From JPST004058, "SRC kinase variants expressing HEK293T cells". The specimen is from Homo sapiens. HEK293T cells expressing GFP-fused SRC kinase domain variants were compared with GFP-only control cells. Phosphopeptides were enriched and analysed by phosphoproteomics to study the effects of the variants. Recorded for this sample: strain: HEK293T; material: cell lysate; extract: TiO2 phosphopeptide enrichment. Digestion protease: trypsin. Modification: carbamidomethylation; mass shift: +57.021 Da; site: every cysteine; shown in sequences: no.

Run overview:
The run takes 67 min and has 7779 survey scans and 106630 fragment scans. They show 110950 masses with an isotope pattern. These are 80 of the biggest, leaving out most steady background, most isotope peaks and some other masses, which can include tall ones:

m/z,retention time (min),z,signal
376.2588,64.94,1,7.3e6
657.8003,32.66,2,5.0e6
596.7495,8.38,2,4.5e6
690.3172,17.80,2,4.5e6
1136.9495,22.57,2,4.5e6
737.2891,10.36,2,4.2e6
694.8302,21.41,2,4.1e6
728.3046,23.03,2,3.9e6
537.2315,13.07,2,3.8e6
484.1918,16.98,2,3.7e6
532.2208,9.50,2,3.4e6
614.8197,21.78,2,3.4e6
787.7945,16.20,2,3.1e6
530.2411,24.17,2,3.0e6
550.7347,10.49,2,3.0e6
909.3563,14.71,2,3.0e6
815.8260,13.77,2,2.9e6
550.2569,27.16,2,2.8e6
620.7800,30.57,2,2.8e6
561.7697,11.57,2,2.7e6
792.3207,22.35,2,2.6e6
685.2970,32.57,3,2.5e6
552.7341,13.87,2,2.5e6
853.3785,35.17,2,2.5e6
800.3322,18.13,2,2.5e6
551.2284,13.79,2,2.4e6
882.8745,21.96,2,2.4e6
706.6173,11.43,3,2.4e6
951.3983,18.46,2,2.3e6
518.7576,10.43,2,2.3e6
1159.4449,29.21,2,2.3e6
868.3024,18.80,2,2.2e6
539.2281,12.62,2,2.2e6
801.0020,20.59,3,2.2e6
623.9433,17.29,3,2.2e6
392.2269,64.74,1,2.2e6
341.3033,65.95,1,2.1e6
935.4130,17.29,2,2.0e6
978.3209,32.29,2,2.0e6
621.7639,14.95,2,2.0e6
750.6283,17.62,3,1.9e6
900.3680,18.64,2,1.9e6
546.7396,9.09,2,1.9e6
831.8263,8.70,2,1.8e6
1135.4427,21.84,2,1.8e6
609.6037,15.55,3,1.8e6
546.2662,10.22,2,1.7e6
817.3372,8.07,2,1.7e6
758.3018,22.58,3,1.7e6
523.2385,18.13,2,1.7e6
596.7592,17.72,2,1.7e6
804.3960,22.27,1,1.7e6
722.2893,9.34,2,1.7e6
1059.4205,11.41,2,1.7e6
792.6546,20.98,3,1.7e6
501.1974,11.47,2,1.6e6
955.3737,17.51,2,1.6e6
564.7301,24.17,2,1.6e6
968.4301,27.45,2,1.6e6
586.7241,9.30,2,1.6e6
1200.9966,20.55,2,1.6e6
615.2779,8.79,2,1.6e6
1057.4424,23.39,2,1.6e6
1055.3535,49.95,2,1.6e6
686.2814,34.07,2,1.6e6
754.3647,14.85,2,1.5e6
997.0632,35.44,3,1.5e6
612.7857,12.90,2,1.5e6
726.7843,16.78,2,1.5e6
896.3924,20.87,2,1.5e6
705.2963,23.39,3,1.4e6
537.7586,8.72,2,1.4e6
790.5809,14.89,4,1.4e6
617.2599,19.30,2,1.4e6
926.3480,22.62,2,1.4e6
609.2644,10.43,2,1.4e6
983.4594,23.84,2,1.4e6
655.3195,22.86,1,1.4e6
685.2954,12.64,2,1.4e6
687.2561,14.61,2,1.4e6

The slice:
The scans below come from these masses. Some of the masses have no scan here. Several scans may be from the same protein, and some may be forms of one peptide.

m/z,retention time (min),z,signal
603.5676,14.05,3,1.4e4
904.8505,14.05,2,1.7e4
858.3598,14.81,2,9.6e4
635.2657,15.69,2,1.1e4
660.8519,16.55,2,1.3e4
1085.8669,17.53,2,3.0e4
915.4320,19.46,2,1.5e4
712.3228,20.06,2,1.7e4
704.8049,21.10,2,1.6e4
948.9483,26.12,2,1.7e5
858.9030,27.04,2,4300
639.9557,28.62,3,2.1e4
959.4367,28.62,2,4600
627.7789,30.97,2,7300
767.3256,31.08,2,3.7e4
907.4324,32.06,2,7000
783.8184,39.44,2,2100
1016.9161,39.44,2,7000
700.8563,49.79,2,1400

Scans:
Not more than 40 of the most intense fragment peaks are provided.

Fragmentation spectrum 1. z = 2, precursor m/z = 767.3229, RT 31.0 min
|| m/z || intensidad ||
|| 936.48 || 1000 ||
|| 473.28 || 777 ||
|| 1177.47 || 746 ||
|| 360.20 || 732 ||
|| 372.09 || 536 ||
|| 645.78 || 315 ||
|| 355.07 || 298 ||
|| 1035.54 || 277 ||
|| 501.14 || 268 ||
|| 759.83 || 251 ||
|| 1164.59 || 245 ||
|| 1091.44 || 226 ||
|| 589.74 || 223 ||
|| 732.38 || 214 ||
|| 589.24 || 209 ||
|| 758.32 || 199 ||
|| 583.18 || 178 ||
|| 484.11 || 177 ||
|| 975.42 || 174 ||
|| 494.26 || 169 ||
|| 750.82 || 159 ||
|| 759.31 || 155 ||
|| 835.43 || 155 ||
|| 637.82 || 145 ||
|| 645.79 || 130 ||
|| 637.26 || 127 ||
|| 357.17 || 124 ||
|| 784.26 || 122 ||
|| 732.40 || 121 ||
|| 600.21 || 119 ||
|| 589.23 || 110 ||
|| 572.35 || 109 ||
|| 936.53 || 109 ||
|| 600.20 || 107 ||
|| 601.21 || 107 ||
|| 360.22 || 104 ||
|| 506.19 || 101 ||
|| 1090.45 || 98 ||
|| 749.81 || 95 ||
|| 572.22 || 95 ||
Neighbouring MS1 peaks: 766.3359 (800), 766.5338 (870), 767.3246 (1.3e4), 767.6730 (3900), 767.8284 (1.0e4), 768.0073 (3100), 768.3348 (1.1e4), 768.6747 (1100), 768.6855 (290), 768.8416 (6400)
Interpretation: ENLSDY[+79.9663]CVLGQR (0.99)
Source protein: DNA-binding protein SATB2 (SATB2, Q9UPW6)
What each peak is:
- y3, 360.20
- y4, 473.28
- y5, 572.35
- y6, 732.38
- y7, 975.42
- y8, 1090.45
- y9, 1177.47
- y9++, 589.24
- y10++, 645.78
- b3, 357.17
- y10-NH3++, 637.26
- b6-H2O, 784.26
- prec-H2O++, 758.32
- y9++ iso1, 589.74

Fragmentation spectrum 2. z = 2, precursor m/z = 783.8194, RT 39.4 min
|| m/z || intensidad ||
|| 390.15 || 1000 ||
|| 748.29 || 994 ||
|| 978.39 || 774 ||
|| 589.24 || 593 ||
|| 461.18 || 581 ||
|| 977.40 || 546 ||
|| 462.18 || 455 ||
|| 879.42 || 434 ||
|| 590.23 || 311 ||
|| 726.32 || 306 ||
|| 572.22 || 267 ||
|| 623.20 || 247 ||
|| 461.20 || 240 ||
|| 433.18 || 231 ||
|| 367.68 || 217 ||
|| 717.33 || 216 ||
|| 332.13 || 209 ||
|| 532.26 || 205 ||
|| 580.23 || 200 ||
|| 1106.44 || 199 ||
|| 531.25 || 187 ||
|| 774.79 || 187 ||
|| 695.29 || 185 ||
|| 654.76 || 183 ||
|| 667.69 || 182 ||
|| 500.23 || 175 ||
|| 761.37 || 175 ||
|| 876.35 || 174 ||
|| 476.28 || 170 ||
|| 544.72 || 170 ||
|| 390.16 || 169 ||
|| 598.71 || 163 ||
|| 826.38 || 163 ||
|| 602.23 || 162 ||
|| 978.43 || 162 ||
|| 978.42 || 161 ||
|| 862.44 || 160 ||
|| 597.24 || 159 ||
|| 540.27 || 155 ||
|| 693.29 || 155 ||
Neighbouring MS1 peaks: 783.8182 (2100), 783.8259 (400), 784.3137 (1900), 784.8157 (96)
Interpretation: [-17.0265]-QFMAETQFTS[+79.9663]GEK (0.75) or [-17.0265]-QFMAETQFT[+79.9663]SGEK (0.15)
The fragments leave the site open.
Source protein: Caprin-1 (CAPRIN1, Q14444)
What each peak is for the first candidate:
- y6, 748.29
- y7, 876.35
- y8, 977.40
- y9, 1106.44
- y10++, 589.24
- y11++, 654.76
- b3, 390.15
- b4, 461.18
- b5, 590.23
- y8-H3PO4, 879.42
- y9-H2O++, 544.72
- y10-H2O++, 580.23
- b5-H2O, 572.22

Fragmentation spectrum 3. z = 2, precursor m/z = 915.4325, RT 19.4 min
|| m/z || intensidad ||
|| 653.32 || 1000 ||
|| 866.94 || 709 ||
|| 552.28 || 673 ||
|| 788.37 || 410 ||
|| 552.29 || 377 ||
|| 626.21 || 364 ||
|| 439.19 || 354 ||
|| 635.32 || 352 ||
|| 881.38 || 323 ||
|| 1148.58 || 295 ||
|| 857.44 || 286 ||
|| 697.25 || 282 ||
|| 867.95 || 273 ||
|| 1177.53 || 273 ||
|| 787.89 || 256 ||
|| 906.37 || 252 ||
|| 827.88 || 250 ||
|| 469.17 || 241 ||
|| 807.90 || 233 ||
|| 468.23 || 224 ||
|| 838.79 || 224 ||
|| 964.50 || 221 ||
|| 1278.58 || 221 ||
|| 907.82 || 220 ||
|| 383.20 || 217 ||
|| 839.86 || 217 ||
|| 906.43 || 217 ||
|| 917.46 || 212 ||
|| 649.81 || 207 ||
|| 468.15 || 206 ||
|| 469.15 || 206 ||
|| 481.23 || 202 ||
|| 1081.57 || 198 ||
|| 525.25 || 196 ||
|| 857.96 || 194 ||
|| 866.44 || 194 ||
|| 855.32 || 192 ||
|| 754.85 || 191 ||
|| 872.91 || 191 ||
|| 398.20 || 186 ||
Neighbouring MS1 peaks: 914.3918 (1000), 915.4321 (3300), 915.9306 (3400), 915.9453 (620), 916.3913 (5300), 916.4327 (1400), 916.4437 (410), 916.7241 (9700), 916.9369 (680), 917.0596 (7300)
Interpretation: SPAGPAATPAQAQAAST[+79.9663]PR (0.50) or SPAGPAATPAQAQAAS[+79.9663]TPR (0.35)
The fragments leave the site open.
Source protein: Treacle protein (TCOF1, Q13428)
What each peak is for the first candidate:
- y8, 881.38
- y11, 1177.53
- y12, 1278.58
- b6, 481.23
- b7, 552.28
- b8, 653.32
- b13, 1148.58
- b8-H2O, 635.32
- prec-H3PO4++, 866.44
- prec-H2O++, 906.43
- int(TPAQ), 398.20

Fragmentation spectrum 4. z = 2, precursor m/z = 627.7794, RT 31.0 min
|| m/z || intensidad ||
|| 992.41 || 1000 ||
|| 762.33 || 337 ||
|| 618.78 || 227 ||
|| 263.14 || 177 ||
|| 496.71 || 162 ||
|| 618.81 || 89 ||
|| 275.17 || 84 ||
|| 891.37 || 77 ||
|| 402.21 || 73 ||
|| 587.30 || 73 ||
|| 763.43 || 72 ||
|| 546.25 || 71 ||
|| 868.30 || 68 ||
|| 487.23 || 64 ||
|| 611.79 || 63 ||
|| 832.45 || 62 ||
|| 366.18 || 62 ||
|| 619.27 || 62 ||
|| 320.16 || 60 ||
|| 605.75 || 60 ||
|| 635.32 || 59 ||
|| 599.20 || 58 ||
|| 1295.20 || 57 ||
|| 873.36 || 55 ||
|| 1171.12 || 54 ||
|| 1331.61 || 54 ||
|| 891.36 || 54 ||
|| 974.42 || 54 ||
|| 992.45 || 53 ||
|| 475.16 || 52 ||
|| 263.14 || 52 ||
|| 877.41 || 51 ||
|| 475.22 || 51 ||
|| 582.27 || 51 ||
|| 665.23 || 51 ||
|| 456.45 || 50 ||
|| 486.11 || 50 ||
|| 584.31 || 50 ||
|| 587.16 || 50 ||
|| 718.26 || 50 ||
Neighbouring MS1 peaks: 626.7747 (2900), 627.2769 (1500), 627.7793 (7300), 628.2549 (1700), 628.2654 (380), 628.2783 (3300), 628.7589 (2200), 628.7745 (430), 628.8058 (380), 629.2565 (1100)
Interpretation: YVTEY[+79.9663]MLQK (0.99)
Source protein: PR domain zinc finger protein 15 (PRDM15, P57071)
What each peak is:
- y2, 275.17
- y5, 762.33
- y6, 891.37
- y7, 992.41
- y7++, 496.71
- y8++, 546.25
- b2, 263.14
- y6-H2O, 873.36
- y7-H2O, 974.42
- b4-H2O, 475.22
- b5-H2O, 718.26
- prec-H2O++, 618.78
- prec-NH3++, 619.27

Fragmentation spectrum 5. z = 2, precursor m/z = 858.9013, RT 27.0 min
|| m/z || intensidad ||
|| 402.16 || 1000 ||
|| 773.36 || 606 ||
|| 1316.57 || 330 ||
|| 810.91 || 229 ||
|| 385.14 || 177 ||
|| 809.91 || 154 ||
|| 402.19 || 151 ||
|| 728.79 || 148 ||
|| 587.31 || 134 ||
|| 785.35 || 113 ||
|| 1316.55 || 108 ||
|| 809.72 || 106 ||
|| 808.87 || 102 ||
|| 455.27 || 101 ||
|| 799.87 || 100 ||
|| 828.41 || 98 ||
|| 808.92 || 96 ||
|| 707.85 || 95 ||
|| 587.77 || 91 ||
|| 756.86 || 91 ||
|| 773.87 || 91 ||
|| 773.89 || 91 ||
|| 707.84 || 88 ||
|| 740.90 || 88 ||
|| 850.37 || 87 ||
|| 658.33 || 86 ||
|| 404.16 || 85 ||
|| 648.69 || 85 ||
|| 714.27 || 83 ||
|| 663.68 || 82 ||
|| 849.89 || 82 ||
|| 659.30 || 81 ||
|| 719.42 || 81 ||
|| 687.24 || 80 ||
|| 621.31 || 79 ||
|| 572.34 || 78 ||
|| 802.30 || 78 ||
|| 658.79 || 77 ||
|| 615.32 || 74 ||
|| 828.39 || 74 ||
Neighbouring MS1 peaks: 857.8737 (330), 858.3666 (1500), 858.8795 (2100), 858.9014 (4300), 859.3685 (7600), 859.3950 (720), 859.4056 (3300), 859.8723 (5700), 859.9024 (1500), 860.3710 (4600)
Interpretation: none found

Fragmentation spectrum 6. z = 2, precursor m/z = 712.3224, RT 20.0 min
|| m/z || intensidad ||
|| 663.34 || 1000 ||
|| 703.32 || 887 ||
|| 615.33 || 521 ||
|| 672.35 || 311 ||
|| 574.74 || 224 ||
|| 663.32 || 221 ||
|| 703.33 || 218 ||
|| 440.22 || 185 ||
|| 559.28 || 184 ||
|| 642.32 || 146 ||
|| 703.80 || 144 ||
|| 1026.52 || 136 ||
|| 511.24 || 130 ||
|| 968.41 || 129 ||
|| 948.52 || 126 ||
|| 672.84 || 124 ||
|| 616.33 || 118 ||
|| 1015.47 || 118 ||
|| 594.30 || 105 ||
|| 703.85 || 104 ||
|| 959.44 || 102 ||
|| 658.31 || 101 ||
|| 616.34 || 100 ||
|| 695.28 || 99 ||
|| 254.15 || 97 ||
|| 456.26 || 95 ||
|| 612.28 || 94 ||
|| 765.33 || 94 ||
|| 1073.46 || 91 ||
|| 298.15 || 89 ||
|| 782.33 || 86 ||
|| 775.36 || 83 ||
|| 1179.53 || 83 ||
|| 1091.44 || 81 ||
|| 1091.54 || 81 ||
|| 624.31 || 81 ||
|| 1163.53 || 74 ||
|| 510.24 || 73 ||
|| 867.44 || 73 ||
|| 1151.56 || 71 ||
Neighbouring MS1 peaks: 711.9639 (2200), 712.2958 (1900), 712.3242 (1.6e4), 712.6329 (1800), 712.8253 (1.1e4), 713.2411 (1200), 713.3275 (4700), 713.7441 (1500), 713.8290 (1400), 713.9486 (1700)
Interpretation: EAVREGS[+79.9663]PANWK (0.99)
Source protein: Actin-like protein 6A (ACTL6A, O96019)
What each peak is:
- y5, 615.33
- y6, 782.33
- y10++, 612.28
- b4, 456.26
- b6, 642.32
- b10, 1091.44
- y9-H3PO4, 1026.52
- b6-H2O, 624.31
- b9-H3PO4++, 440.22
- b10-H2O, 1073.46
- b11-H3PO4, 1179.53
- prec-H3PO4++, 663.34
- prec-H2O++, 703.32
- prec-NH3++, 703.80

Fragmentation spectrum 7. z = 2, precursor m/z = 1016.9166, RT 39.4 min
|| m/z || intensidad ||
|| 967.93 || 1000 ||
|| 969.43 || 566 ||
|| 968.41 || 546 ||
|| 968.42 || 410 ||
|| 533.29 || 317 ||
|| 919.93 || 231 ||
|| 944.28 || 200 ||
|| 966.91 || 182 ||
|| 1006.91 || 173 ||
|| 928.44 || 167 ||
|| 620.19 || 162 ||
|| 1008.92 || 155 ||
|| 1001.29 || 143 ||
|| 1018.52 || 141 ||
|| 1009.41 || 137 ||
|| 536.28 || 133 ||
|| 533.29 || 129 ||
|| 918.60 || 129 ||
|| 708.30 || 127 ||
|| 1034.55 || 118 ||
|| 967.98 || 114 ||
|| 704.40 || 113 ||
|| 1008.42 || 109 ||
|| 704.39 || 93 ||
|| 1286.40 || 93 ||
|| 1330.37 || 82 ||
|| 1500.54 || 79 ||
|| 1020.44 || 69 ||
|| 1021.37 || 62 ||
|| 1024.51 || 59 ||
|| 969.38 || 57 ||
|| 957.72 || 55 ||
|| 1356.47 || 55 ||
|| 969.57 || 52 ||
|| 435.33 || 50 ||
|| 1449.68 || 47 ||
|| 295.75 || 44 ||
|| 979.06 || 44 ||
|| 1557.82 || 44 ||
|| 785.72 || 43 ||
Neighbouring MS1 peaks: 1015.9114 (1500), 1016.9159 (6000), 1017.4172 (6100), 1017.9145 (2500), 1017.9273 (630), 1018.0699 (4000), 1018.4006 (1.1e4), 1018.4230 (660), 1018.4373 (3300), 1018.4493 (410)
Interpretation: HS[+79.9663]NSNS[+79.9663]VDDTIVALNMR (0.20) or HS[+79.9663]NSNSVDDT[+79.9663]IVALNMR (0.15) or HSNS[+79.9663]NS[+79.9663]VDDTIVALNMR (0.10) or HSNS[+79.9663]NSVDDT[+79.9663]IVALNMR (0.05)
The fragments leave the site open.
Source protein: Nuclear pore complex protein Nup98-Nup96 (NUP98, P52948), if the peptide is right
What each peak is for the first candidate:
- y4, 533.29
- b5, 620.19
- b8, 1001.29
- b13, 1500.54
- prec-H3PO4++, 967.93

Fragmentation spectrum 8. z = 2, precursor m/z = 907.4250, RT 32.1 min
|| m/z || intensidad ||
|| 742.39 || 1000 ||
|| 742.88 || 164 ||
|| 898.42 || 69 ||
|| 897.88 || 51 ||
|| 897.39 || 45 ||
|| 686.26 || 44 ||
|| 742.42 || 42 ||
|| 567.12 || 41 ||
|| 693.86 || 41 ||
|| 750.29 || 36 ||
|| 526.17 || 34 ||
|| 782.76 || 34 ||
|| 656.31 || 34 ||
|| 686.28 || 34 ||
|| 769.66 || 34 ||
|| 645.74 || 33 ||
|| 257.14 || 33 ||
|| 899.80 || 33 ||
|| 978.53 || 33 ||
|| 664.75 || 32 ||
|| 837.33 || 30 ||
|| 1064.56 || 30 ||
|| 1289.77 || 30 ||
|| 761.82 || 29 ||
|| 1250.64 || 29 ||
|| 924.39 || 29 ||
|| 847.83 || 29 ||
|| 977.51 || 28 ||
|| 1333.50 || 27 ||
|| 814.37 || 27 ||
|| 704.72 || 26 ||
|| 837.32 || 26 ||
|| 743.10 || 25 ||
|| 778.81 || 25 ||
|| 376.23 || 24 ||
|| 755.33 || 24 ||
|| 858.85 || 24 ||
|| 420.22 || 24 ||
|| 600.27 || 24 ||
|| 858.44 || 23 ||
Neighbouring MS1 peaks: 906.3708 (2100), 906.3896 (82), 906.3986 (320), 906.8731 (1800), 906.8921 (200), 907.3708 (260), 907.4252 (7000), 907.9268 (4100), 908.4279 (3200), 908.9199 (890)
Interpretation: YS[+79.9663]PPPQSPELYVAASK (0.85) or Y[+79.9663]SPPPQSPELYVAASK (0.05)
The fragments leave the site open.
Source protein: N-alpha-acetyltransferase 35, NatC auxiliary subunit (NAA35, Q5VZE5)
What each peak is for the first candidate:
- y10, 1064.56
- y13++, 693.86
- y14++, 742.39
- b6, 750.29
- b7, 837.32
- prec-H3PO4++, 858.44
- prec-H2O++, 898.42

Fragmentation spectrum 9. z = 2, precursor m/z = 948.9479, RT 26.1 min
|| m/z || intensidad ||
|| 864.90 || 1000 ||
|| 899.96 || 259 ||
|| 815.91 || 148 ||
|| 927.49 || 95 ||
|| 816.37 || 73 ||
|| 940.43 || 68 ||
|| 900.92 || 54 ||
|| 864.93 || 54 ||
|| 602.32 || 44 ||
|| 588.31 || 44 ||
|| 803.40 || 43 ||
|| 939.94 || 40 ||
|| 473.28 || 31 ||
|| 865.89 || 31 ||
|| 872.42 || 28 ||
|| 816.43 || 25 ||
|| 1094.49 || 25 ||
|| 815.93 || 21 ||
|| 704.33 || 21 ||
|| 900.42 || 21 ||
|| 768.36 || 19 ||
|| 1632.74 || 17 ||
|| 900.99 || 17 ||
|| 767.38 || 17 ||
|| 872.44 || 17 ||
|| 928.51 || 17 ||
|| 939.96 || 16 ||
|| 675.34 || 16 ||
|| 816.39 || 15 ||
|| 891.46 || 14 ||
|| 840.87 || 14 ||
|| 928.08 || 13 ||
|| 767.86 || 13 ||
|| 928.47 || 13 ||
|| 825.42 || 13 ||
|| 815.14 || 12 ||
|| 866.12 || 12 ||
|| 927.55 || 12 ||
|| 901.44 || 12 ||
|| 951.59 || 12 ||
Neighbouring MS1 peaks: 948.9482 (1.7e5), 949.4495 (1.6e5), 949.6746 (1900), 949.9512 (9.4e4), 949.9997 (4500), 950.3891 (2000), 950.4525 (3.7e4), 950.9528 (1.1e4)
Interpretation: PAPPPQSQS[+79.9663]PEVEQLGR (0.99)
Source protein: Nuclear pore complex protein Nup98-Nup96 (NUP98, P52948)
What each peak is:
- y4, 473.28
- y5, 602.32
- y8, 927.49
- y9, 1094.49
- y13++, 767.86
- y14++, 816.37
- y15++, 864.90
- y16++, 900.42
- b6, 588.31
- b7, 675.34
- b8, 803.40
- y14-H3PO4++, 767.38
- y15-H3PO4++, 815.91
- b9-H3PO4, 872.42
- prec-H3PO4++, 899.96
- prec-H2O++, 939.94
- prec-NH3++, 940.43
- y13++ iso1, 768.36

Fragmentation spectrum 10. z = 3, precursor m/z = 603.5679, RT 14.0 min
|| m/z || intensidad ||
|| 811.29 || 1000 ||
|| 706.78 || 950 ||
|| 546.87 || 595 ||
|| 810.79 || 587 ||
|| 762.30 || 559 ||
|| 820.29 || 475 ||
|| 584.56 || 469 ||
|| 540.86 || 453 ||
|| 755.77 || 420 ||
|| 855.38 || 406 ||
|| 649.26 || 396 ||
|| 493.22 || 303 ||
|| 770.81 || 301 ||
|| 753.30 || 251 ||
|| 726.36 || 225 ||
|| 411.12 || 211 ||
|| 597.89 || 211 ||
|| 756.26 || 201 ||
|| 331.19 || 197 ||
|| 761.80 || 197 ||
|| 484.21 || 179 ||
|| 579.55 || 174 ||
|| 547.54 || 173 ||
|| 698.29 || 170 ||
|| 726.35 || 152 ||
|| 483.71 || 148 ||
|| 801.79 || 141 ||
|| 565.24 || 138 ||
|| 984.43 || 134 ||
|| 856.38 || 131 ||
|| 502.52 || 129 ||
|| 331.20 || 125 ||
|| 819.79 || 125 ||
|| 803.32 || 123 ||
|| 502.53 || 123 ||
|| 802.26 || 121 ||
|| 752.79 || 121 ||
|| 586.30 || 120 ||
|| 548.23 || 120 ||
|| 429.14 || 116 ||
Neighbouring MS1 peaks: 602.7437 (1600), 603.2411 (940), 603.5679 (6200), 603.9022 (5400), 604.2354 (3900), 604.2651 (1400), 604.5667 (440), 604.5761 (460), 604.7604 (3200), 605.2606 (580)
Interpretation: GLQDS[+79.9663]DEEEEEHPSK (0.98)
Source protein: Nuclear pore complex protein Nup98-Nup96 (NUP98, P52948)
What each peak is:
- y3, 331.20
- y6, 726.35
- y7, 855.38
- y8, 984.43
- y12++, 755.77
- y13++, 819.79
- y13+++, 546.87
- y14+++, 584.56
- y8-H2O++, 483.71
- y8-NH3++, 484.21
- y9-H2O++, 548.23
- y11-H3PO4++, 649.26
- y12-H3PO4++, 706.78
- y13-H3PO4++, 770.81
- y13-H2O++, 810.79
- y13-NH3++, 811.29
- prec-NH3+++, 597.89

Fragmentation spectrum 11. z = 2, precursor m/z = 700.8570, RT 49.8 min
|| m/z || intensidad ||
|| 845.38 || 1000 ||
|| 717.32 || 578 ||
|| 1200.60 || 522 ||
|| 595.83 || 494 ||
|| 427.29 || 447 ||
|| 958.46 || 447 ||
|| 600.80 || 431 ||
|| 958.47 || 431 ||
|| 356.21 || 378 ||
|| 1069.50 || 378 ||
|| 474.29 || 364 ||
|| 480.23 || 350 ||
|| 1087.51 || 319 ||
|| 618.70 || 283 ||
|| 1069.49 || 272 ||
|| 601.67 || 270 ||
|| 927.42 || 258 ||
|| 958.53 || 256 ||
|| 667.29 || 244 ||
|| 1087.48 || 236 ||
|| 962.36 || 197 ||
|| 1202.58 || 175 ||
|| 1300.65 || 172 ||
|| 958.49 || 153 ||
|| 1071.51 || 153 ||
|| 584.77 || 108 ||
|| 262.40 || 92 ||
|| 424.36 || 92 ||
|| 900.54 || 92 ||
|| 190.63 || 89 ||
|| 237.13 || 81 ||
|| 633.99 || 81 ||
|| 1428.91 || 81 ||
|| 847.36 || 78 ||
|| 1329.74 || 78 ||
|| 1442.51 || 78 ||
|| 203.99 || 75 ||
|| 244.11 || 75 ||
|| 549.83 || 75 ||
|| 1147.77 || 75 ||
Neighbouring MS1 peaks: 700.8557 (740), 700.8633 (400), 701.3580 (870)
Interpretation: TVLELQY[+79.9663]VLDK (0.99)
Source protein: Caprin-1 (CAPRIN1, Q14444)
What each peak is:
- y4, 474.29
- y5, 717.32
- y6, 845.38
- y7, 958.46
- y8, 1087.51
- y9, 1200.60
- y9++, 600.80
- b7, 927.42
- y8-H2O, 1069.49

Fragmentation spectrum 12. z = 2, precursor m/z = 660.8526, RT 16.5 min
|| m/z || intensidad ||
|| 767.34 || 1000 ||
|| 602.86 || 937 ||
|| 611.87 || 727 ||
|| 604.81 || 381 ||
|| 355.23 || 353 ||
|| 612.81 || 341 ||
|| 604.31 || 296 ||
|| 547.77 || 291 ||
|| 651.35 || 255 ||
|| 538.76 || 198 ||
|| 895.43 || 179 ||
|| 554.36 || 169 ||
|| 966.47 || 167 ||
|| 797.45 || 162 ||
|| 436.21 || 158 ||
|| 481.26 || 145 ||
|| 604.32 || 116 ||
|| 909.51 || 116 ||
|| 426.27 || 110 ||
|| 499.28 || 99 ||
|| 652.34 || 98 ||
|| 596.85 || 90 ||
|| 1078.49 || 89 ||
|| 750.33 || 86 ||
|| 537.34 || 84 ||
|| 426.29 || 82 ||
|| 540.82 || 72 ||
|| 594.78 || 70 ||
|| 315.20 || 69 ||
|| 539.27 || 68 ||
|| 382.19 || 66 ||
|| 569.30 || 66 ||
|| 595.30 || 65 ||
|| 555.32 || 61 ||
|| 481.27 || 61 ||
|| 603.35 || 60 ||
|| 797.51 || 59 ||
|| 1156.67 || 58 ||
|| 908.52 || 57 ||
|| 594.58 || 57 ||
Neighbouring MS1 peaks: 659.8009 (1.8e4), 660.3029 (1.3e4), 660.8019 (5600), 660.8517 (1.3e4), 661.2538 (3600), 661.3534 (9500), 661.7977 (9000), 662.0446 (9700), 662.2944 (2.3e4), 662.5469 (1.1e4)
Interpretation: ILQAKPTSS[+79.9663]PAK (0.65) or ILQAKPTS[+79.9663]SPAK (0.25) or ILQAKPT[+79.9663]SSPAK (0.10)
The fragments leave the site open.
Source protein: Treacle protein (TCOF1, Q13428)
What each peak is for the first candidate:
- y3, 315.20
- y7, 767.34
- y8, 895.43
- y9, 966.47
- y10++, 547.77
- y11++, 604.31
- b3, 355.23
- b4, 426.27
- b5, 554.36
- y8-H3PO4, 797.45
- y10-H2O++, 538.76
- y11-H3PO4++, 555.32
- y11-H2O++, 595.30
- b5-NH3, 537.34
- b9-H3PO4, 908.52
- prec-H3PO4++, 611.87
- prec-NH3++, 652.34
- y11++ iso1, 604.81

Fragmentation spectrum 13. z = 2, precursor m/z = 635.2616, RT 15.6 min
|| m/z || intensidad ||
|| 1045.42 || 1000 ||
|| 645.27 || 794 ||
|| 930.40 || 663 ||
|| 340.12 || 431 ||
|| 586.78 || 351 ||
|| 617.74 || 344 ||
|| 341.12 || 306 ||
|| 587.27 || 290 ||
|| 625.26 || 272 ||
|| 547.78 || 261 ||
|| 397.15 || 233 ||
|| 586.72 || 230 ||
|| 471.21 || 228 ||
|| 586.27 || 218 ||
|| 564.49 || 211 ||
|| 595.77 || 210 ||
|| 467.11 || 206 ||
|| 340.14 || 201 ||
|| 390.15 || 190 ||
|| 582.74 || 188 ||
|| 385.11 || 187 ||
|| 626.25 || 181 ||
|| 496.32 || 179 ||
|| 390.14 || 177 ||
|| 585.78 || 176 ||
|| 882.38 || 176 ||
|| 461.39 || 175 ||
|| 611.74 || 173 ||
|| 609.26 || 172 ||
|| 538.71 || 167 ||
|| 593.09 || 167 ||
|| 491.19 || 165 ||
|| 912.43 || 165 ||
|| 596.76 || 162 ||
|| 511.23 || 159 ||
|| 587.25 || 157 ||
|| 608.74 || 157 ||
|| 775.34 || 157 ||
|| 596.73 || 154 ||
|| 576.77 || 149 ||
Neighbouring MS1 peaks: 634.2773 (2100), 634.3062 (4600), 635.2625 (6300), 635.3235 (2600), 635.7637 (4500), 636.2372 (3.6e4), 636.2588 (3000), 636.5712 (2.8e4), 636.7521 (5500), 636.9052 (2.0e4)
Interpretation: SHDGLDGPTY[+79.9663]K (0.99)
Source protein: Proteasome activator complex subunit 3 (PSME3, P61289)
What each peak is:
- y2, 390.14
- y3, 491.19
- y5, 645.27
- y8, 930.40
- y9, 1045.42
- b3, 340.12
- b4, 397.15
- b6, 625.26
- y10-H2O++, 582.74
- prec-H3PO4++, 586.27
- prec-H2O++, 626.25

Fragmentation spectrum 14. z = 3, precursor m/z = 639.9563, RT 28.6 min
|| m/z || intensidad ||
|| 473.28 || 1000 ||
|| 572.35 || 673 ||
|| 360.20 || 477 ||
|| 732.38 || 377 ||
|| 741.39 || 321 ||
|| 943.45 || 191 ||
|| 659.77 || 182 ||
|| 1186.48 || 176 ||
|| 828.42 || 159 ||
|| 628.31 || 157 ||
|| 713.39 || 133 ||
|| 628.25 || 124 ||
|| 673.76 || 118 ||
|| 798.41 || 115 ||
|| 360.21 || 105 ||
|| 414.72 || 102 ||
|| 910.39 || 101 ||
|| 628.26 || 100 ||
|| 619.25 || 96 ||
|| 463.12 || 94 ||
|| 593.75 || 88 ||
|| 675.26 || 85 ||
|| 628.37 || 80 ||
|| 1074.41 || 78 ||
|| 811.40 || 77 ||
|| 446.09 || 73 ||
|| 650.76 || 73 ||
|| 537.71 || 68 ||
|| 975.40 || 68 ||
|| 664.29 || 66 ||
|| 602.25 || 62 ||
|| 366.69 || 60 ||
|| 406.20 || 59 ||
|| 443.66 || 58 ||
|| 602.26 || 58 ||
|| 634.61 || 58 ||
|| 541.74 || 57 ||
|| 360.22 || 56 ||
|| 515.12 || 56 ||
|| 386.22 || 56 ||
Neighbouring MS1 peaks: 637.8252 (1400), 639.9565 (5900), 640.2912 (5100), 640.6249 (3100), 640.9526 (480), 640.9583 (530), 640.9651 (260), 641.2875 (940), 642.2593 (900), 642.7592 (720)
Relative to scan 1, the neutral mass is about 384.22 Da heavier. The peaks in common include that scan's y3, y4, y5, y6 and y7. Shifted by that mass: scan 1's b3 to 741.39 (b6 here).
Interpretation: VERENLSDY[+79.9663]CVLGQR (0.99)
Source protein: DNA-binding protein SATB2 (SATB2, Q9UPW6)
What each peak is:
- y3, 360.20
- y4, 473.28
- y5, 572.35
- y6, 732.38
- y6++, 366.69
- y7, 975.40
- b5, 628.31
- b6, 741.39
- b7, 828.42
- b7++, 414.72
- b8, 943.45
- b9, 1186.48
- b9++, 593.75
- b10++, 673.76
- b7-NH3, 811.40
- b7-NH3++, 406.20
- a6, 713.39

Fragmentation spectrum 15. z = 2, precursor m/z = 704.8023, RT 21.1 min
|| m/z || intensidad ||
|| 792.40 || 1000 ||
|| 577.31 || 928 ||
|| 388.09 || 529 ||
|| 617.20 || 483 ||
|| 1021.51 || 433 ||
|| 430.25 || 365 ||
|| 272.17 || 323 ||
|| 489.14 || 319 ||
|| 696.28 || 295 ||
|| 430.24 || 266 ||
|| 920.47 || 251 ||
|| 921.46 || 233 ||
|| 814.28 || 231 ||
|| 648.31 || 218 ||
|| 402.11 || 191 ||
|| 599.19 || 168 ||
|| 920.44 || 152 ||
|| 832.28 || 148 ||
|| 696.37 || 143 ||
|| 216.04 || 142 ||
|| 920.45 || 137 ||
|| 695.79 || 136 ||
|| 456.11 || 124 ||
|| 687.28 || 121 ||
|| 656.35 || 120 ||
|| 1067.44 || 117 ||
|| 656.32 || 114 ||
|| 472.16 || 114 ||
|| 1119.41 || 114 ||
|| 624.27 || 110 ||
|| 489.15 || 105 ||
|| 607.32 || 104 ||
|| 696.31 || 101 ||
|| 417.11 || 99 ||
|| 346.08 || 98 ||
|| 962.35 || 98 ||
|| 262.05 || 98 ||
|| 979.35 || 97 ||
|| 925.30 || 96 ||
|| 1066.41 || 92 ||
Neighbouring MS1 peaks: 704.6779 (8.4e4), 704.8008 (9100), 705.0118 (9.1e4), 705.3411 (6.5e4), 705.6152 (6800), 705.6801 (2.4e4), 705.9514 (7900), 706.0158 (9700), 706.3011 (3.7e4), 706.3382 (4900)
Interpretation: SGY[+79.9663]TQSQFSAPR (0.99)
Source protein: Caprin-1 (CAPRIN1, Q14444)
What each peak is:
- y2, 272.17
- y4, 430.24
- y5, 577.31
- y7, 792.40
- y8, 920.45
- y9, 1021.51
- b3, 388.09
- b4, 489.14
- b5, 617.20
- b7, 832.28
- b8, 979.35
- y10-NH3++, 624.27
- b5-H2O, 599.19
- b7-H2O, 814.28
- b8-NH3, 962.35
- b10-H2O, 1119.41
- prec-H2O++, 695.79
- prec-NH3++, 696.28
- int(GY[+79.9663]T), 402.11
- imm Y(ph), 216.04

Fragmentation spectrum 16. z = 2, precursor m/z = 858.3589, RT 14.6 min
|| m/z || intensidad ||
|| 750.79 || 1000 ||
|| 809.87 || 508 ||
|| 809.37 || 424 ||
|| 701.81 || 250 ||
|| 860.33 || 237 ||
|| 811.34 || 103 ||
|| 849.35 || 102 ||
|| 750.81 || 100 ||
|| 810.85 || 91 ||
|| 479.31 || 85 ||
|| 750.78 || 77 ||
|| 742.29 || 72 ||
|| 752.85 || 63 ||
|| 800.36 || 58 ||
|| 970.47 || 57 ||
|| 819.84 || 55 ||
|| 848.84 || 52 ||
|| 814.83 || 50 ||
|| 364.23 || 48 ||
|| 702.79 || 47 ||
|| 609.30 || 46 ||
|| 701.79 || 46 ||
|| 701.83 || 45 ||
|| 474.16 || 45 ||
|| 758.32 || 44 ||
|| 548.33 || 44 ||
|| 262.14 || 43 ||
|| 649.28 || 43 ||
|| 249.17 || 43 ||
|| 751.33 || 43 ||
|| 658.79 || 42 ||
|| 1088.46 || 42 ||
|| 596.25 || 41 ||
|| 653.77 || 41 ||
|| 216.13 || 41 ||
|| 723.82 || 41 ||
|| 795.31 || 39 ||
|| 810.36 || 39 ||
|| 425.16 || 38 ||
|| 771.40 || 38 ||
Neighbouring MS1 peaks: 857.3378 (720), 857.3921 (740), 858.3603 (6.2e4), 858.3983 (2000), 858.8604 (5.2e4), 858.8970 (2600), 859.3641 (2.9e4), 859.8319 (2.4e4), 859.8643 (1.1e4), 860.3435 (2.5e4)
Interpretation: SKPPPTY[+79.9663]ESEEEDK (0.35) or SKPPPTYES[+79.9663]EEEDK (0.25)
The fragments leave the site open.
Source protein: Bromodomain-containing protein 4 (BRD4, O60885), if the peptide is right
What each peak is for the first candidate:
- y2, 262.14
- y12++, 750.79
- y13++, 814.83
- b2, 216.13
- y12-NH3++, 742.29
- prec-H3PO4++, 809.37
- prec-H2O++, 849.35
- prec-H3PO4++ iso1, 809.87

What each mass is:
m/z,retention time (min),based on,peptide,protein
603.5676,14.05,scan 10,GLQDS[+79.9663]DEEEEEHPSK,NUP98
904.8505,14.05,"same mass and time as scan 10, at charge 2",GLQDS[+79.9663]DEEEEEHPSK,NUP98
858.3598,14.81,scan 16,SKPPPTY[+79.9663]ESEEEDK (only a guess),"BRD4, if the peptide is right"
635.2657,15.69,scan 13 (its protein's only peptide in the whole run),SHDGLDGPTY[+79.9663]K,PSME3 (rests on one peptide)
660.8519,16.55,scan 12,ILQAKPTSS[+79.9663]PAK (site uncertain),TCOF1
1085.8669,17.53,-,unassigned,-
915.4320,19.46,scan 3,SPAGPAATPAQAQAAST[+79.9663]PR (site uncertain),TCOF1
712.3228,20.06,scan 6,EAVREGS[+79.9663]PANWK,ACTL6A
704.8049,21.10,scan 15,SGY[+79.9663]TQSQFSAPR,CAPRIN1
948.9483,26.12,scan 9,PAPPPQSQS[+79.9663]PEVEQLGR,NUP98
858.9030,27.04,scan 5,unassigned,-
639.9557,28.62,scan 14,VERENLSDY[+79.9663]CVLGQR,SATB2
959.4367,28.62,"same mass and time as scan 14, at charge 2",VERENLSDY[+79.9663]CVLGQR,SATB2
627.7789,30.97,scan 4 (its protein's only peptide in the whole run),YVTEY[+79.9663]MLQK,PRDM15 (rests on one peptide)
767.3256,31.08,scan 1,ENLSDY[+79.9663]CVLGQR,SATB2
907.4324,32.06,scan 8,YS[+79.9663]PPPQSPELYVAASK (site uncertain),NAA35
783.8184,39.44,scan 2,[-17.0265]-QFMAETQFTS[+79.9663]GEK (site uncertain),CAPRIN1
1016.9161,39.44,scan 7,HS[+79.9663]NSNS[+79.9663]VDDTIVALNMR (only a guess),"NUP98, if the peptide is right"
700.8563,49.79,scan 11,TVLELQY[+79.9663]VLDK,CAPRIN1

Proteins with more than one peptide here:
- Scans 1 and 14: 2 peptides of DNA-binding protein SATB2 (SATB2, Q9UPW6). These scans cover residues 237-251 of its 733 residues.
- Scans 2, 11 and 15: 3 peptides of Caprin-1 (CAPRIN1, Q14444). These scans cover residues 148-158, 298-310 and 649-660 of its 709 residues.
- Scans 3 and 12: 2 peptides of Treacle protein (TCOF1, Q13428). These scans cover residues 575-586 and 967-985 of its 1488 residues.
- Scans 9 and 10: 2 peptides of Nuclear pore complex protein Nup98-Nup96 (NUP98, P52948). These scans cover residues 884-898 and 926-942 of its 1817 residues. Scan 7 may belong here too.